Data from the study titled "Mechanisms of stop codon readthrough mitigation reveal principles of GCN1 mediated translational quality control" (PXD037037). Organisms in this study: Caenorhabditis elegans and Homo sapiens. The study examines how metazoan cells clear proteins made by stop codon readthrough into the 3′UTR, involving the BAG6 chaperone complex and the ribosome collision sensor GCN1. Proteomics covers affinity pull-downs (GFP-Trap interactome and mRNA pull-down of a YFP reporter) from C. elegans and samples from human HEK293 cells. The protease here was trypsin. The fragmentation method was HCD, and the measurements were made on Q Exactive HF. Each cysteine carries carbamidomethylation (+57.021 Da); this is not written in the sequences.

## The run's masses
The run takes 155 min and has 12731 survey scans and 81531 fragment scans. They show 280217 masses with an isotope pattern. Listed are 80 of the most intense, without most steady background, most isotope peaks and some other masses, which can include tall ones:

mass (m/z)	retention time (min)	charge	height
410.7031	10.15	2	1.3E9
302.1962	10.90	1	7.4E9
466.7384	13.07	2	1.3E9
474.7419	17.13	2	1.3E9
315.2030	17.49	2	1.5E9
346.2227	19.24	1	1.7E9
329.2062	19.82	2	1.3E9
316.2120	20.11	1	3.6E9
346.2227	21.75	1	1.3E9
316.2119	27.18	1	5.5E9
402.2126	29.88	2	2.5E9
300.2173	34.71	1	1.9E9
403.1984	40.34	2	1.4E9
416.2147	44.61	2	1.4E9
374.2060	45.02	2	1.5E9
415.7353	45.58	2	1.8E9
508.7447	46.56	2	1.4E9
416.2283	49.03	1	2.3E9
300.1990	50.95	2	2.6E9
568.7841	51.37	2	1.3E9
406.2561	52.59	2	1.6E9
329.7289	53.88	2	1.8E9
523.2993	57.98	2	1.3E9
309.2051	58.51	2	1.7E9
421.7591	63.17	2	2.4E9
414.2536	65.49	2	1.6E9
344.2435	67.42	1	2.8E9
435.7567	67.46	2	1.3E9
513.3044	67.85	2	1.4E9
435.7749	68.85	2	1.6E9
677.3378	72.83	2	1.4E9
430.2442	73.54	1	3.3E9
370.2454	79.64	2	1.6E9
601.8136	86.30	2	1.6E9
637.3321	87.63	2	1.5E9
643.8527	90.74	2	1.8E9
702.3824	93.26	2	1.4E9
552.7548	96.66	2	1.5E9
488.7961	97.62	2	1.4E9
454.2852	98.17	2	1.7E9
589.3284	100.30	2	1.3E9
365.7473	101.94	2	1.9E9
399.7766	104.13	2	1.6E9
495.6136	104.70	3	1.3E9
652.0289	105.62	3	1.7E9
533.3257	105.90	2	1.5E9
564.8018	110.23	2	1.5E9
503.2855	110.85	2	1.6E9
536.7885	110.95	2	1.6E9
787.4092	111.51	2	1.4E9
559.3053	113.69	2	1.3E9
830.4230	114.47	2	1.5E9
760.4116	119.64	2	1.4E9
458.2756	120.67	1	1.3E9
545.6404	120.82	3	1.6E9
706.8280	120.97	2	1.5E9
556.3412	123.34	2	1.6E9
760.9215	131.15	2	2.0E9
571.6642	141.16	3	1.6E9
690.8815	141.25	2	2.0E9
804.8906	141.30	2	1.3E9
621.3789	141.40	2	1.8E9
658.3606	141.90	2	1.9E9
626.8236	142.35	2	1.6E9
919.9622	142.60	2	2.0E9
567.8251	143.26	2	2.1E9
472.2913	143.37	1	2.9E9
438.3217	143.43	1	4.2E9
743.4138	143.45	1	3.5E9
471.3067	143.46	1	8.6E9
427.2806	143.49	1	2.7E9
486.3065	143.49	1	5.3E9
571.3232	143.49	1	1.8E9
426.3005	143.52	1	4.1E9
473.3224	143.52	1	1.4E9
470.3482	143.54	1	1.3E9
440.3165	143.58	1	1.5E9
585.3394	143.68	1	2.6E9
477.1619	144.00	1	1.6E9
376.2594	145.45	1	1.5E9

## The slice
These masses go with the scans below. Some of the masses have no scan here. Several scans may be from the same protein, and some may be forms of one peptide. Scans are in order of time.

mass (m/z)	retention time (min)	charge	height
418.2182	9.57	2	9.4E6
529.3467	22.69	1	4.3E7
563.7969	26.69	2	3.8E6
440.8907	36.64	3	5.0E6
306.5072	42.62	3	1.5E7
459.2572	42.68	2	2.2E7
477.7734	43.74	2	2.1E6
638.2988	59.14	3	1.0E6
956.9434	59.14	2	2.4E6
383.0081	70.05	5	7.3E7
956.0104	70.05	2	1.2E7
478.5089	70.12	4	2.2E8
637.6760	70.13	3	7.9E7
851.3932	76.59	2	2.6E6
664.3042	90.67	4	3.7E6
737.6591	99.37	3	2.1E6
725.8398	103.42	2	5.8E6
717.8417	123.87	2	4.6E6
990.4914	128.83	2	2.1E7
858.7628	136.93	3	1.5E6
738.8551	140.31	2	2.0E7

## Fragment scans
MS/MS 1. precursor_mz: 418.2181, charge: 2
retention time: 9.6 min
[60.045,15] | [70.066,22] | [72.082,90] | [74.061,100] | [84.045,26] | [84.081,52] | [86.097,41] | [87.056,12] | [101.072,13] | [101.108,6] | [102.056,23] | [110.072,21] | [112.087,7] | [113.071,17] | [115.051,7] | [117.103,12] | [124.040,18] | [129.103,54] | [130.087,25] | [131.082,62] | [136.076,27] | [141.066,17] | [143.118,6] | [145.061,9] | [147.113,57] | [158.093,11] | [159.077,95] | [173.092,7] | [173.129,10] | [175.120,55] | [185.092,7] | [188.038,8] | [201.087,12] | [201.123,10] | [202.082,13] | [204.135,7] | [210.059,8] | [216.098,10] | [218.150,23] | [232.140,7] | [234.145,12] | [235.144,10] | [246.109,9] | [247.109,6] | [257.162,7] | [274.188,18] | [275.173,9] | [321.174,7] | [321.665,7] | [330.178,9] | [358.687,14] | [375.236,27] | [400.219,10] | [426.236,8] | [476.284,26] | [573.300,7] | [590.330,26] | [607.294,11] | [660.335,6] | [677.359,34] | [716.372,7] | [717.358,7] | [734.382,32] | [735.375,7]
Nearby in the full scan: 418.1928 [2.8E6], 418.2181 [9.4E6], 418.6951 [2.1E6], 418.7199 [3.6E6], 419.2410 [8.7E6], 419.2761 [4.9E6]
Possible sequences:
1. TGSNTTVR: very strong
Ions assigned: 60.05 -> immonium S; 72.08 -> immonium V; 74.06 -> a1; 87.06 -> immonium N; 112.09 -> immonium R-NH3; 131.08 -> a2; 141.07 -> b2-H2O; 145.06 -> int(GS); 158.09 -> y1-NH3; 159.08 -> b2; 173.13 -> int(TV-CO); 175.12 -> y1; 201.12 -> int(TV); 202.08 -> int(SN); 216.10 -> int(NT); 246.11 -> b3; 257.16 -> y2-NH3; 274.19 -> y2; 330.18 -> y6-H2O++; 358.69 -> y7-H2O++; 375.24 -> y3; 476.28 -> y4; 573.30 -> y5-NH3; 590.33 -> y5; 660.34 -> y6-NH3; 677.36 -> y6; 716.37 -> y7-H2O; 717.36 -> y7-NH3; 734.38 -> y7

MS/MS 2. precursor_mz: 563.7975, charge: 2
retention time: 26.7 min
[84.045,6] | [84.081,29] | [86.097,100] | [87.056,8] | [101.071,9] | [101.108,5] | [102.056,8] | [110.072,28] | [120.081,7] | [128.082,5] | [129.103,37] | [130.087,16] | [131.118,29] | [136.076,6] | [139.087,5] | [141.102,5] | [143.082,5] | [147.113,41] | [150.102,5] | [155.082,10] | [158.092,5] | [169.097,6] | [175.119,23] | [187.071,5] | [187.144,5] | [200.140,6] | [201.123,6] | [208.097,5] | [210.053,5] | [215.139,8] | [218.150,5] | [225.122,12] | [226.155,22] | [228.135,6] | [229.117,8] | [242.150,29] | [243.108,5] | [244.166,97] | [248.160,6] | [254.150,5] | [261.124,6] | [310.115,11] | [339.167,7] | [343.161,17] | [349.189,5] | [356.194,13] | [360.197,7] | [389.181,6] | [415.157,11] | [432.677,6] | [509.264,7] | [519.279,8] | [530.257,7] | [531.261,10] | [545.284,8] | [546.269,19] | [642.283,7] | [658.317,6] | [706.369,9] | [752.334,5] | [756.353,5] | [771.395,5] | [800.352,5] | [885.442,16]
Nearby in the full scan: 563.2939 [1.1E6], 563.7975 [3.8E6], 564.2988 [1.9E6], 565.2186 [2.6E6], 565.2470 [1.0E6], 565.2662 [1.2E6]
Possible sequences:
1. IQNLQNGDPK: very strong
Ions assigned: 84.05 -> immonium Q-NH3; 84.08 -> immonium K-NH3; 86.10 -> immonium L/I; 87.06 -> immonium N; 101.07 -> immonium Q; 101.11 -> immonium K; 129.10 -> y1-H2O; 130.09 -> y1-NH3; 147.11 -> y1; 200.14 -> int(NL-CO); 225.12 -> b2-NH3; 226.16 -> y2-H2O; 228.14 -> int(NL); 242.15 -> b2; 243.11 -> int(QN); 244.17 -> y2; 339.17 -> b3-NH3; 356.19 -> b3; 415.16 -> int(QNGD); 530.26 -> y5; 658.32 -> y6; 771.40 -> y7; 885.44 -> y8

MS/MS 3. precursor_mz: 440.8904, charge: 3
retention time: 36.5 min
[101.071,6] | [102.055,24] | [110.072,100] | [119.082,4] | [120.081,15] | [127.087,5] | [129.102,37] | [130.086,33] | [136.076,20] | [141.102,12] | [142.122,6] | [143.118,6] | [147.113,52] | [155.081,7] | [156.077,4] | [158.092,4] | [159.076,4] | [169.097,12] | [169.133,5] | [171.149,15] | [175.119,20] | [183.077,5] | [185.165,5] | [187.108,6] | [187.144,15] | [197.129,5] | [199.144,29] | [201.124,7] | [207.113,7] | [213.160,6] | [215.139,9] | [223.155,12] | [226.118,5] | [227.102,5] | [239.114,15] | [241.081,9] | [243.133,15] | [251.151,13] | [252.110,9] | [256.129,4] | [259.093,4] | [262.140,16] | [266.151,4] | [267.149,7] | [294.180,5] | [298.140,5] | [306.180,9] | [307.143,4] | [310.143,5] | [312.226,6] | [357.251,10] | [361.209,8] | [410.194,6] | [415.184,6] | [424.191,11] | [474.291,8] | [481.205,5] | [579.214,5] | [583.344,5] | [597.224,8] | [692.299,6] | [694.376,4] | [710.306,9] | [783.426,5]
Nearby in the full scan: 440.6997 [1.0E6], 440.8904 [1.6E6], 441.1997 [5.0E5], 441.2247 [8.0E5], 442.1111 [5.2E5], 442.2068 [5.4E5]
Possible sequences:
1. HTQDDLHIVDK: very strong
Ions assigned: 101.07 -> immonium Q; 110.07 -> immonium H; 129.10 -> y1-H2O; 130.09 -> y1-NH3; 147.11 -> y1; 239.11 -> b2; 262.14 -> y2; 306.18 -> y5++; 361.21 -> y3; 415.18 -> b7-H2O++; 424.19 -> b7++; 474.29 -> y4; 481.21 -> int(DDLH); 579.21 -> b5-H2O; 597.22 -> b5; 692.30 -> b6-H2O; 710.31 -> b6

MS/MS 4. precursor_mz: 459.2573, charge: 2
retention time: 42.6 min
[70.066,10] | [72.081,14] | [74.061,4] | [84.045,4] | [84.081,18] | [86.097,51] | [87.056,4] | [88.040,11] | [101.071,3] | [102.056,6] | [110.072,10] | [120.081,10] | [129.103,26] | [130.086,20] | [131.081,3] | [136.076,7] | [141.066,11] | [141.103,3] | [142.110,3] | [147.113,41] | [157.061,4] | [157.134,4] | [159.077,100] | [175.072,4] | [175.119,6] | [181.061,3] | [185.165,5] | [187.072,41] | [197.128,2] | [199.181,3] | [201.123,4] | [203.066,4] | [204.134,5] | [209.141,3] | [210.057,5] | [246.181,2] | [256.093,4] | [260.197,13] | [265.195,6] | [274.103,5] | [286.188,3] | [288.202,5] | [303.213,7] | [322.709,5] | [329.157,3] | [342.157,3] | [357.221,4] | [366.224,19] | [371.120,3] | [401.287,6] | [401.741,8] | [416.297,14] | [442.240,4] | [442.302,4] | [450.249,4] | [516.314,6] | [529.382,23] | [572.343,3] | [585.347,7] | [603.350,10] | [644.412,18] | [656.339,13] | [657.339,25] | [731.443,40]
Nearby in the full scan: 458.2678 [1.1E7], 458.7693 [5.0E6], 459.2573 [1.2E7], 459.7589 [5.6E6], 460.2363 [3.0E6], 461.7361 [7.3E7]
Possible sequences:
1. GESDLIRK: very strong
Ions assigned: 84.05 -> immonium E-H2O; 84.08 -> immonium K-NH3; 86.10 -> immonium L/I; 88.04 -> immonium D; 102.06 -> immonium E; 129.10 -> y1-H2O; 130.09 -> y1-NH3; 147.11 -> y1; 159.08 -> a2; 175.07 -> int(SD-CO); 187.07 -> b2; 203.07 -> int(SD); 256.09 -> b3-H2O; 265.20 -> y4++; 274.10 -> b3; 286.19 -> y2-NH3; 303.21 -> y2; 322.71 -> y5++; 357.22 -> y6-H2O++; 366.22 -> y6++; 371.12 -> b4-H2O; 416.30 -> y3; 450.25 -> parent-H2O++; 529.38 -> y4; 644.41 -> y5; 731.44 -> y6

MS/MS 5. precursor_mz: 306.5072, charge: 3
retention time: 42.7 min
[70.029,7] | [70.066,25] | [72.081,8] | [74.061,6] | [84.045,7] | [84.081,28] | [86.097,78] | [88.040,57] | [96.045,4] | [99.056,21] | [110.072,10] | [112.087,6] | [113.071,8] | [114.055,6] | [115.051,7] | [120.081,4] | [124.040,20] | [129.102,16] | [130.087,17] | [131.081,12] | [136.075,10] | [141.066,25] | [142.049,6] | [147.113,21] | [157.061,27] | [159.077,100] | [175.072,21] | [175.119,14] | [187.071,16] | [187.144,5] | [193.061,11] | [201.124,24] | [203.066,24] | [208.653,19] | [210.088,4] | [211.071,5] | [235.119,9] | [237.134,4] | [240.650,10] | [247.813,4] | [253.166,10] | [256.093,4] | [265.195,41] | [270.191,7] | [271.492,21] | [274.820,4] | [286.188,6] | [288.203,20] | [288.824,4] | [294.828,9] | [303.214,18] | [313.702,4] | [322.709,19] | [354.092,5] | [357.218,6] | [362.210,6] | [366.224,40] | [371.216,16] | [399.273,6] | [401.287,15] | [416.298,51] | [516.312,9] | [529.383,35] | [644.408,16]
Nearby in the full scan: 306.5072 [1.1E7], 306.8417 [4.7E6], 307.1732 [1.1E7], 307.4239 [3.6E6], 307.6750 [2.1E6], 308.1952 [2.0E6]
Same neutral mass as scan 4, at another charge and at about the same time. Recurring here: scan 4's y1, y2, y3, y4, y4++, y5, y5++ and y6++.
Possible sequences:
1. GESDLIRK: very strong
Ions assigned: 74.06 -> y1++; 84.05 -> immonium E-H2O; 84.08 -> immonium K-NH3; 86.10 -> immonium L/I; 88.04 -> immonium D; 112.09 -> immonium R-NH3; 129.10 -> y1-H2O; 130.09 -> y1-NH3; 147.11 -> y1; 159.08 -> a2; 175.07 -> int(SD-CO); 187.07 -> b2; 203.07 -> int(SD); 208.65 -> y3++; 256.09 -> b3-H2O; 265.20 -> y4++; 270.19 -> int(IR); 286.19 -> y2-NH3; 303.21 -> y2; 313.70 -> y5-H2O++; 322.71 -> y5++; 357.22 -> y6-H2O++; 366.22 -> y6++; 399.27 -> y3-NH3; 416.30 -> y3; 529.38 -> y4; 644.41 -> y5

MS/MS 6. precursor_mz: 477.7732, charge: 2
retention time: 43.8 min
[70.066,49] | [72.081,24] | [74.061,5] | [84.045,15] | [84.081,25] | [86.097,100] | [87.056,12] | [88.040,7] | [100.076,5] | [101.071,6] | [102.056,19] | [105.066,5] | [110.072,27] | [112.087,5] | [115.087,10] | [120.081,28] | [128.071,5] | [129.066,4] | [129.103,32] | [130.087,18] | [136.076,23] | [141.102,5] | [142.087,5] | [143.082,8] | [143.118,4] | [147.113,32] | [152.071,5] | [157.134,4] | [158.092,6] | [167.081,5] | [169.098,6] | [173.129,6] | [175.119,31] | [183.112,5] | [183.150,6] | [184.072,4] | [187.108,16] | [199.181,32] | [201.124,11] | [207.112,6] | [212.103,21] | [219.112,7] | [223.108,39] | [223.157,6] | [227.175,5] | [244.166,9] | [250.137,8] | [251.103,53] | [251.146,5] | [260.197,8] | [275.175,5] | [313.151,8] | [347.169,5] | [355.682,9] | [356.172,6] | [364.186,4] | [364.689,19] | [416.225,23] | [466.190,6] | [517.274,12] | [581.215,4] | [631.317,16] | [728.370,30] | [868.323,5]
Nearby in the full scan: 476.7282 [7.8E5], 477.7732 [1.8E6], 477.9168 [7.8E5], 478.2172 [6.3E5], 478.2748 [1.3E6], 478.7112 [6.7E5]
Possible sequences:
1. LIPNTPSGR: very strong
Ions assigned: 70.07 -> immonium P; 74.06 -> immonium T; 86.10 -> immonium L/I; 87.06 -> immonium N; 112.09 -> immonium R-NH3; 158.09 -> y1-NH3; 175.12 -> y1; 199.18 -> a2; 227.18 -> b2; 250.14 -> y5-H2O++; 313.15 -> int(PNT); 355.68 -> y7-H2O++; 356.17 -> y7-NH3++; 364.69 -> y7++; 416.23 -> y4; 517.27 -> y5; 631.32 -> y6; 728.37 -> y7

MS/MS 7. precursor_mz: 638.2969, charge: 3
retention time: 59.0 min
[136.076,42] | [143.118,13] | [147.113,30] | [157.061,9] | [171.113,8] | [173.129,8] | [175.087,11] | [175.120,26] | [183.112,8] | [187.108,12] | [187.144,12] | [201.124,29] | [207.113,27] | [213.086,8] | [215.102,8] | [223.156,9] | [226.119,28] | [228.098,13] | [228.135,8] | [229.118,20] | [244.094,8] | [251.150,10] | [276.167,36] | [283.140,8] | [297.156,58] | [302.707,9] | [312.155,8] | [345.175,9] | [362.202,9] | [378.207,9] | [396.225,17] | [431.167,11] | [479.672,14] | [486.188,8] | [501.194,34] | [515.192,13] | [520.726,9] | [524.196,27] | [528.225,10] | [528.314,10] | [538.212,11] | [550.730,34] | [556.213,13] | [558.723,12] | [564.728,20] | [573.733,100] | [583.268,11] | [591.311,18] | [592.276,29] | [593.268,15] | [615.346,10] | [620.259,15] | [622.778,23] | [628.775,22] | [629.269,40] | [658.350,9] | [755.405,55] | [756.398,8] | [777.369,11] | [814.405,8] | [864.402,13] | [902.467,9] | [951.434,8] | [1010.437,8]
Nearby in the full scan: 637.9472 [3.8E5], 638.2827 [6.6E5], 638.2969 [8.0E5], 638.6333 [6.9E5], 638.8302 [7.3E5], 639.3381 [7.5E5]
Possible sequences:
1. SSAVQDVSSTSSGESIDTR: strong
Ions assigned: 157.06 -> b2-H2O; 175.12 -> y1; 228.10 -> b3-H2O; 276.17 -> y2; 345.18 -> b4; 591.31 -> y5; 777.37 -> y7; 864.40 -> y8; 951.43 -> y9

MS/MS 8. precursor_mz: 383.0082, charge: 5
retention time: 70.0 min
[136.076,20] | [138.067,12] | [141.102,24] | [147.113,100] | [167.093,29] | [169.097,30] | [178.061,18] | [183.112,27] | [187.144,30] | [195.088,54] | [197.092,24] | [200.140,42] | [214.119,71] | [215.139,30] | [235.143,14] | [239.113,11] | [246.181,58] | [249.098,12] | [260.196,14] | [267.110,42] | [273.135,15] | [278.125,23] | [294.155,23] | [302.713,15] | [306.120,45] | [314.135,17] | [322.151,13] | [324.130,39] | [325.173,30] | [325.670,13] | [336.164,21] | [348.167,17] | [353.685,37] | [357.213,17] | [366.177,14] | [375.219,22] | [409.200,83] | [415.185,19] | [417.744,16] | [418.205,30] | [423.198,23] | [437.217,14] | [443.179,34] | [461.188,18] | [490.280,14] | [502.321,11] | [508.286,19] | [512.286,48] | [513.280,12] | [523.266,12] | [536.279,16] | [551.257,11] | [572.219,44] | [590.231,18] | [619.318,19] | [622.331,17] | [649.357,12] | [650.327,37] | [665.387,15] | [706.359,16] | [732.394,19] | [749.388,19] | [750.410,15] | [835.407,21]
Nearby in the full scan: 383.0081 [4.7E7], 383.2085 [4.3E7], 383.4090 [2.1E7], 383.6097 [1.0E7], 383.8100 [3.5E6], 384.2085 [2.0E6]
Possible sequences:
1. VNLEGHVLTIEGHHEVK: very strong
Ions assigned: 147.11 -> y1; 197.09 -> b2-NH3; 214.12 -> b2; 246.18 -> y2; 294.16 -> int(GHV); 306.12 -> int(EGH-H2O); 324.13 -> int(EGH); 325.17 -> y5++; 325.67 -> b6++; 348.17 -> int(HEV-H2O); 353.69 -> y6++; 357.21 -> y3-H2O; 366.18 -> int(HEV); 375.22 -> y3; 409.20 -> y7-H2O++; 418.21 -> y7++; 423.20 -> int(EGHV); 437.22 -> int(LEGH); 461.19 -> int(EGHH); 512.29 -> y4; 622.33 -> a6; 650.33 -> b6; 706.36 -> y6; 749.39 -> b7; 835.41 -> y7

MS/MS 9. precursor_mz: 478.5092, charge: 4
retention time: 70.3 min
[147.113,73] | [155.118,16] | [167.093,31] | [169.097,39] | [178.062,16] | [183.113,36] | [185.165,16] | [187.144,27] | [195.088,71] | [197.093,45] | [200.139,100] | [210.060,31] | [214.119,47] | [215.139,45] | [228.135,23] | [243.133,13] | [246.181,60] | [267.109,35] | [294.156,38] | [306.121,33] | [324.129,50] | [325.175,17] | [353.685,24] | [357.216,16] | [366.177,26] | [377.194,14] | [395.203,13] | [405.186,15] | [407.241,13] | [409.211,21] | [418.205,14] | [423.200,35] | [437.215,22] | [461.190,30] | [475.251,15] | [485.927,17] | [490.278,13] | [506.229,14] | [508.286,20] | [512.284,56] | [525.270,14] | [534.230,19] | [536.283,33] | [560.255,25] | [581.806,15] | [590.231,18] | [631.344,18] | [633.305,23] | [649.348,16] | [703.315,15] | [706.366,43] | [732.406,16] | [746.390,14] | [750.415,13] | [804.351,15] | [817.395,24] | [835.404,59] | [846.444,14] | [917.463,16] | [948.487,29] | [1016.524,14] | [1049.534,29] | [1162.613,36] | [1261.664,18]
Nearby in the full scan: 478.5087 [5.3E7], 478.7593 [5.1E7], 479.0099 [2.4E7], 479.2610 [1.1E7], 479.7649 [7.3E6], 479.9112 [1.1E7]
The same neutral mass as scan 8, at another charge and at about the same time. Recurring here: scan 8's y1, y2, y4, y5++, y6, y6++, y7 and y7++.
Possible sequences:
1. VNLEGHVLTIEGHHEVK: very strong
Ions assigned: 147.11 -> y1; 197.09 -> b2-NH3; 214.12 -> b2; 246.18 -> y2; 294.16 -> int(GHV); 306.12 -> int(EGH-H2O); 324.13 -> int(EGH); 325.18 -> y5++; 353.69 -> y6++; 357.22 -> y3-H2O; 366.18 -> int(HEV); 407.24 -> int(GHVL); 418.21 -> y7++; 423.20 -> int(EGHV); 437.22 -> int(LEGH); 461.19 -> int(EGHH); 485.93 -> y13+++; 512.28 -> y4; 525.27 -> y9++; 581.81 -> y10++; 631.34 -> y11++; 633.31 -> b6-NH3; 649.35 -> y5; 706.37 -> y6; 817.40 -> y7-H2O; 835.40 -> y7; 948.49 -> y8; 1049.53 -> y9; 1162.61 -> y10

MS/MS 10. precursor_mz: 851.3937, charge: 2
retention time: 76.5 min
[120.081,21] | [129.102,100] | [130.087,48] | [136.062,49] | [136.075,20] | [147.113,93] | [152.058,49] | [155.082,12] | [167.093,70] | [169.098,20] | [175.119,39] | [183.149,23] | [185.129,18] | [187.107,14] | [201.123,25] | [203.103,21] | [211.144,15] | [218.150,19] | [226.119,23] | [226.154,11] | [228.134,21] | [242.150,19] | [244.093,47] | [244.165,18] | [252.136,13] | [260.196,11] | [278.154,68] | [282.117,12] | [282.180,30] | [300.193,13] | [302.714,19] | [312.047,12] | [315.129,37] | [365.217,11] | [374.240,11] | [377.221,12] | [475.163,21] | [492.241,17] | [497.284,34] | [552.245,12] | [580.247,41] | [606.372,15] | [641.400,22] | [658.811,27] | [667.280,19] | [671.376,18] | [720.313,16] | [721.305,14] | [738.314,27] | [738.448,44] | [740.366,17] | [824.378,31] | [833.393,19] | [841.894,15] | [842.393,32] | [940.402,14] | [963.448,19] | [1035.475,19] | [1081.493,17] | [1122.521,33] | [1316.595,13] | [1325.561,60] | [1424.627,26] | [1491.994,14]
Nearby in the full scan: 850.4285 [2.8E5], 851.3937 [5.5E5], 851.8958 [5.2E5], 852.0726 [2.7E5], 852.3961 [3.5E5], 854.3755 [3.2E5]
Possible sequences: no peptide assigned

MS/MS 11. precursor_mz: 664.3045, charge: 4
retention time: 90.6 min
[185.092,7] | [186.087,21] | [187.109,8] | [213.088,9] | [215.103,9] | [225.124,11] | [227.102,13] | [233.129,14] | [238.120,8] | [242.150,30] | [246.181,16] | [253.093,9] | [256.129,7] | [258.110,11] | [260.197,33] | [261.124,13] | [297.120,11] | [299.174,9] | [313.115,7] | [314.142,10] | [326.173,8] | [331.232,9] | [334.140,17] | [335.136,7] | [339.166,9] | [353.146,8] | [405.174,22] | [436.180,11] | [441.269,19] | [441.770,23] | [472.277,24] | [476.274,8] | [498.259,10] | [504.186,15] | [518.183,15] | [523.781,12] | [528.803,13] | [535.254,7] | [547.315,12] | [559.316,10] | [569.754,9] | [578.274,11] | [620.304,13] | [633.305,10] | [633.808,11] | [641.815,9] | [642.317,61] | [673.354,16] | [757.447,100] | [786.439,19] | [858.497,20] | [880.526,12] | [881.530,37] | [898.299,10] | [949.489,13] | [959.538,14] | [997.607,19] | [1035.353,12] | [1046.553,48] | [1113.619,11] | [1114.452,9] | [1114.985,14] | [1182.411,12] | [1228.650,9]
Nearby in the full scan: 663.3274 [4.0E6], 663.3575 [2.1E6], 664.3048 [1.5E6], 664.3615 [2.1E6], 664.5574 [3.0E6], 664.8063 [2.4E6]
Possible sequences:
1. IQGQPDCASHDDHFPYLNSPEVK: strong
Ions assigned: 225.12 -> b2-NH3; 242.15 -> b2; 246.18 -> y2; 299.17 -> b3; 326.17 -> int(PEV); 472.28 -> y4; 523.78 -> y9++; 559.32 -> y5; 673.35 -> y6; 786.44 -> y7; 1046.55 -> y9

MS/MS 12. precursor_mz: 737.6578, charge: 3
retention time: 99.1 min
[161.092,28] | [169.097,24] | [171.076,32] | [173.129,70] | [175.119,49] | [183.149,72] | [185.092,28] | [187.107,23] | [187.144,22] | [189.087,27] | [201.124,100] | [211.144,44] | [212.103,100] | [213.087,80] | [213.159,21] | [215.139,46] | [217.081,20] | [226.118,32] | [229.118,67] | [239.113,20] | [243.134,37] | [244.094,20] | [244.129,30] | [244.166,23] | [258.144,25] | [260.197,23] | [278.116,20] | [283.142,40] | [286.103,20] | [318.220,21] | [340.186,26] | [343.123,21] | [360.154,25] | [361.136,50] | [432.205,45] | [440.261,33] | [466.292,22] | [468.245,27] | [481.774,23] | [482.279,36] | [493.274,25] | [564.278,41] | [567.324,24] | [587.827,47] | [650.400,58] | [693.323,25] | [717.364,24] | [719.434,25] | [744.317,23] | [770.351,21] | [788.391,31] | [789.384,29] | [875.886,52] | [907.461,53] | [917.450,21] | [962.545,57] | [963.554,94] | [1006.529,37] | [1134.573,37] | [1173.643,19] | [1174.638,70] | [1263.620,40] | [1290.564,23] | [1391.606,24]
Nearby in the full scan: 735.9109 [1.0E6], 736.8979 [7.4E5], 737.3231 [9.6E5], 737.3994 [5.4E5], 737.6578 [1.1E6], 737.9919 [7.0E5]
Possible sequences:
1. STDGVPDFTDEEEASHFAQK via the M+1 peak: strong
Ions assigned: 161.09 -> a2; 171.08 -> b2-H2O; 189.09 -> b2; 258.14 -> y2-NH3; 286.10 -> b3-H2O; 343.12 -> b4-H2O; 361.14 -> b4; 493.27 -> y4; 717.36 -> y6; 788.39 -> y7; 875.89 -> y15++; 917.45 -> y8; 1290.56 -> y11; 1391.61 -> y12

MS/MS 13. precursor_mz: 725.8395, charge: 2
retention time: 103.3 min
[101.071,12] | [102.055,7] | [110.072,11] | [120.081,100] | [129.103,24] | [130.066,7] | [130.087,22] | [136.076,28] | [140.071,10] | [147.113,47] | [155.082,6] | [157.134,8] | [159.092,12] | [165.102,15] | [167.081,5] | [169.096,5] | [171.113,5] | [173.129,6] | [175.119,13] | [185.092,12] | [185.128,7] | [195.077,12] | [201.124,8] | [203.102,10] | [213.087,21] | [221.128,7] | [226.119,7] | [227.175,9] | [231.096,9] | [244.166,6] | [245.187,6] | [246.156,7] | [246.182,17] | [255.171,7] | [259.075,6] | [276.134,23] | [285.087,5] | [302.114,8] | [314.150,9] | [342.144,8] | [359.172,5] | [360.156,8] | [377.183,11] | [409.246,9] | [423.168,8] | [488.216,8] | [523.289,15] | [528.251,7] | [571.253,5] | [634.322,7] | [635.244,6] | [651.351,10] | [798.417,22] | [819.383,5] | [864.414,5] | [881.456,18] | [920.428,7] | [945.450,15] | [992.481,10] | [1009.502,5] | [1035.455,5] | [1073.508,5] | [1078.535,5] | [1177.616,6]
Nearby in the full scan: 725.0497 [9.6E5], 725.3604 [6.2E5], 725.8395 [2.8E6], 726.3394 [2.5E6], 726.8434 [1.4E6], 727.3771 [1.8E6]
Possible sequences:
1. ETFQM[+15.9949]FQNYVK: very strong
Ions assigned: 101.07 -> immonium Q; 102.06 -> a1; 120.08 -> immonium F; 129.10 -> y1-H2O; 130.09 -> y1-NH3; 136.08 -> immonium Y; 147.11 -> y1; 203.10 -> a2; 213.09 -> b2-H2O; 231.10 -> b2; 246.18 -> y2; 276.13 -> int(FQ); 359.17 -> int(TFQ-H2O); 360.16 -> b3-H2O; 377.18 -> int(TFQ); 409.25 -> y3; 423.17 -> int(FQM[+15.9949]); 488.22 -> b4-H2O; 523.29 -> y4; 634.32 -> y5-NH3; 635.24 -> b5-H2O; 651.35 -> y5; 798.42 -> y6; 881.46 -> y7-CH4SO; 945.45 -> y7; 1073.51 -> y8

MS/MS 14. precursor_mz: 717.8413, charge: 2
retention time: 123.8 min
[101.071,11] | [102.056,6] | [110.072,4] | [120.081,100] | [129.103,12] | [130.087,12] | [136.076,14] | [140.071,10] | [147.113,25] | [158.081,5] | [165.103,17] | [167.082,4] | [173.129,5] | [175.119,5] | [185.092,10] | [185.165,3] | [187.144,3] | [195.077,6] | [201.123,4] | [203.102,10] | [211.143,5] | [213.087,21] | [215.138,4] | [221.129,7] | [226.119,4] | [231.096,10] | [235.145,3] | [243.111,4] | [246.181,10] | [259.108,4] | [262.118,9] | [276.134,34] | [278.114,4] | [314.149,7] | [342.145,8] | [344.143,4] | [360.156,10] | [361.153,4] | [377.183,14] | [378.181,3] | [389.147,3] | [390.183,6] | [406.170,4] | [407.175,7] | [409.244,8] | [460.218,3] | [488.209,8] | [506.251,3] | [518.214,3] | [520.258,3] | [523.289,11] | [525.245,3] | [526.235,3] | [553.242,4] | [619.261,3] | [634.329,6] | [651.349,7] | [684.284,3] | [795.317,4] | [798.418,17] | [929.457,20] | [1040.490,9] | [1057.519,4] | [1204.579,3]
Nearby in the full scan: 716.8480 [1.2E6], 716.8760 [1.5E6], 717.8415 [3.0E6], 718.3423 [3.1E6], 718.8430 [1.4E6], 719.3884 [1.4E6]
Against scan 13, this peptide measures about 16.00 Da lighter. The peaks in common include scan 13's b2, y1, y2, y3, y4, y5 and y6. Shifted by that mass: scan 13's y7 to 929.46, y8 to 1057.52.
Possible sequences:
1. ETFQMFQNYVK: very strong
Ions assigned: 101.07 -> immonium Q; 102.06 -> a1; 120.08 -> immonium F; 129.10 -> y1-H2O; 130.09 -> y1-NH3; 136.08 -> immonium Y; 147.11 -> y1; 203.10 -> a2; 213.09 -> b2-H2O; 231.10 -> b2; 243.11 -> int(QN); 246.18 -> y2; 276.13 -> int(FQ); 278.11 -> int(NY); 360.16 -> b3-H2O; 377.18 -> int(TFQ); 406.17 -> int(QNY); 407.18 -> int(FQM); 409.24 -> y3; 488.21 -> b4-H2O; 523.29 -> y4; 553.24 -> int(FQNY); 619.26 -> b5-H2O; 634.33 -> y5-NH3; 651.35 -> y5; 798.42 -> y6; 929.46 -> y7; 1040.49 -> y8-NH3; 1057.52 -> y8; 1204.58 -> y9

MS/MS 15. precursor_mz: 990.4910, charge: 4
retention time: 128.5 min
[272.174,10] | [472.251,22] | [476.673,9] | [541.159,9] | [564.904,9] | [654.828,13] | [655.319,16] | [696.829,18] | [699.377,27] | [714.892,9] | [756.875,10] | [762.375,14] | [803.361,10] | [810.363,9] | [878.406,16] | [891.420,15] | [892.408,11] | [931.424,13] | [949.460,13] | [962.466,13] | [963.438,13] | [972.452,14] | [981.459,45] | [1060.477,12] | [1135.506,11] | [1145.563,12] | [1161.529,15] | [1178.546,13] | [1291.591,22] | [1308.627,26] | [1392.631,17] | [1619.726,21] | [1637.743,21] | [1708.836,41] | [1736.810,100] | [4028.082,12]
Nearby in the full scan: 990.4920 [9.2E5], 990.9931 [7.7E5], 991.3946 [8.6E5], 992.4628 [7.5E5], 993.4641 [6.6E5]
Possible sequences: unidentified

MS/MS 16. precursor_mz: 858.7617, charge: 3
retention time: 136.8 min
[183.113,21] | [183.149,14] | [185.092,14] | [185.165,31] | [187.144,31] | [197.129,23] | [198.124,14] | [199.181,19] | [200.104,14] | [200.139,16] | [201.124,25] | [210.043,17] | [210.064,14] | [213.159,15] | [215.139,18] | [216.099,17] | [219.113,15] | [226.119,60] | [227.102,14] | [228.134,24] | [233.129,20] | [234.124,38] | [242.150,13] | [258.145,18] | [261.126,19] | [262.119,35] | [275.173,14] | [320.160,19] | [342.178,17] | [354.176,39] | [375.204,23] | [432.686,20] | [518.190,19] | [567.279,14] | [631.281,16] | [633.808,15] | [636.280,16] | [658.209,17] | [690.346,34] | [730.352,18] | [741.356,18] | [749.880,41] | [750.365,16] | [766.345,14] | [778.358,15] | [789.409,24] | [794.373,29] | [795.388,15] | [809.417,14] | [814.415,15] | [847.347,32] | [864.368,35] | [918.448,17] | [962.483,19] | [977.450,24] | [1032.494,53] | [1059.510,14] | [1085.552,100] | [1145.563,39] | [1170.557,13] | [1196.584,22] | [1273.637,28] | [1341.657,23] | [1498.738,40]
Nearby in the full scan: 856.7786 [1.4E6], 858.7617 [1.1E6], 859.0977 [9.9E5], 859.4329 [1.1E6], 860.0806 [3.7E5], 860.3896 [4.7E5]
Possible sequences:
1. M[+15.9949]LNNFNNIVPQQLNEVENTAQK: very strong
Ions assigned: 197.13 -> b2-CH4SO; 233.13 -> a2; 258.15 -> y2-NH3; 261.13 -> b2; 275.17 -> y2; 342.18 -> int(LNN); 354.18 -> int(PQQ); 636.28 -> b5; 690.35 -> y6; 741.36 -> y13-NH3++; 749.88 -> y13++; 789.41 -> y7; 847.35 -> b7-NH3; 864.37 -> b7; 918.45 -> y8; 977.45 -> b8; 1032.49 -> y9; 1145.56 -> y10; 1273.64 -> y11; 1498.74 -> y13

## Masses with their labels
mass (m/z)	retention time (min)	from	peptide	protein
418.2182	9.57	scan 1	TGSNTTVR	sip-1
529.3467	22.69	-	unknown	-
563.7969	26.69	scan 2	IQNLQNGDPK	mrpl-4
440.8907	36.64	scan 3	HTQDDLHIVDK	mrpl-4
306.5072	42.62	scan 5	GESDLIRK	mca-2
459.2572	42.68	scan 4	GESDLIRK	mca-2
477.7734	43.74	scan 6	LIPNTPSGR	mca-2
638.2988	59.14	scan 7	SSAVQDVSSTSSGESIDTR	mrpl-4
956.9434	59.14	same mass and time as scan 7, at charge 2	SSAVQDVSSTSSGESIDTR	mrpl-4
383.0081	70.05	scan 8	VNLEGHVLTIEGHHEVK	sip-1
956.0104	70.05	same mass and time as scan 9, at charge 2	VNLEGHVLTIEGHHEVK	sip-1
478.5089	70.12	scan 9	VNLEGHVLTIEGHHEVK	sip-1
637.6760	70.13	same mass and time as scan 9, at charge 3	VNLEGHVLTIEGHHEVK	sip-1
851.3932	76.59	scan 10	unknown	-
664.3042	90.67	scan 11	IQGQPDCASHDDHFPYLNSPEVK	ctsa-4.2
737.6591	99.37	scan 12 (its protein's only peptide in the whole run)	STDGVPDFTDEEEASHFAQK via the M+1 peak	NADH:flavin oxidoreductase/NADH oxidase N-terminal domain-containing protein (Q23091) (rests on one peptide)
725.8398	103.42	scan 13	ETFQM[+15.9949]FQNYVK	ctsa-4.2
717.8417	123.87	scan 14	ETFQMFQNYVK	ctsa-4.2
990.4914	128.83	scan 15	unknown	-
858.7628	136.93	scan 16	M[+15.9949]LNNFNNIVPQQLNEVENTAQK	sip-1
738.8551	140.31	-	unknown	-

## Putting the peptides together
- Scans 1, 8, 9 and 16: 3 peptides of Stress-induced protein 1 (sip-1, Q20363). These scans cover residues 31-52, 69-85 and 127-134 of its 159 residues.
- Scans 2, 3 and 7: 3 peptides of Large ribosomal subunit protein uL4m (mrpl-4, O17005). These scans cover residues 16-34 and 169-189 of its 299 residues.
- Scans 4, 5 and 6: 2 peptides of Calcium-transporting ATPase (mca-2, O76833). These scans cover residues 217-224 and 914-922 of its 1158 residues.
- Scans 11, 13 and 14: 2 peptides of Carboxypeptidase (ctsa-4.2, O76725). These scans cover residues 322-344 and 463-473 of its 512 residues.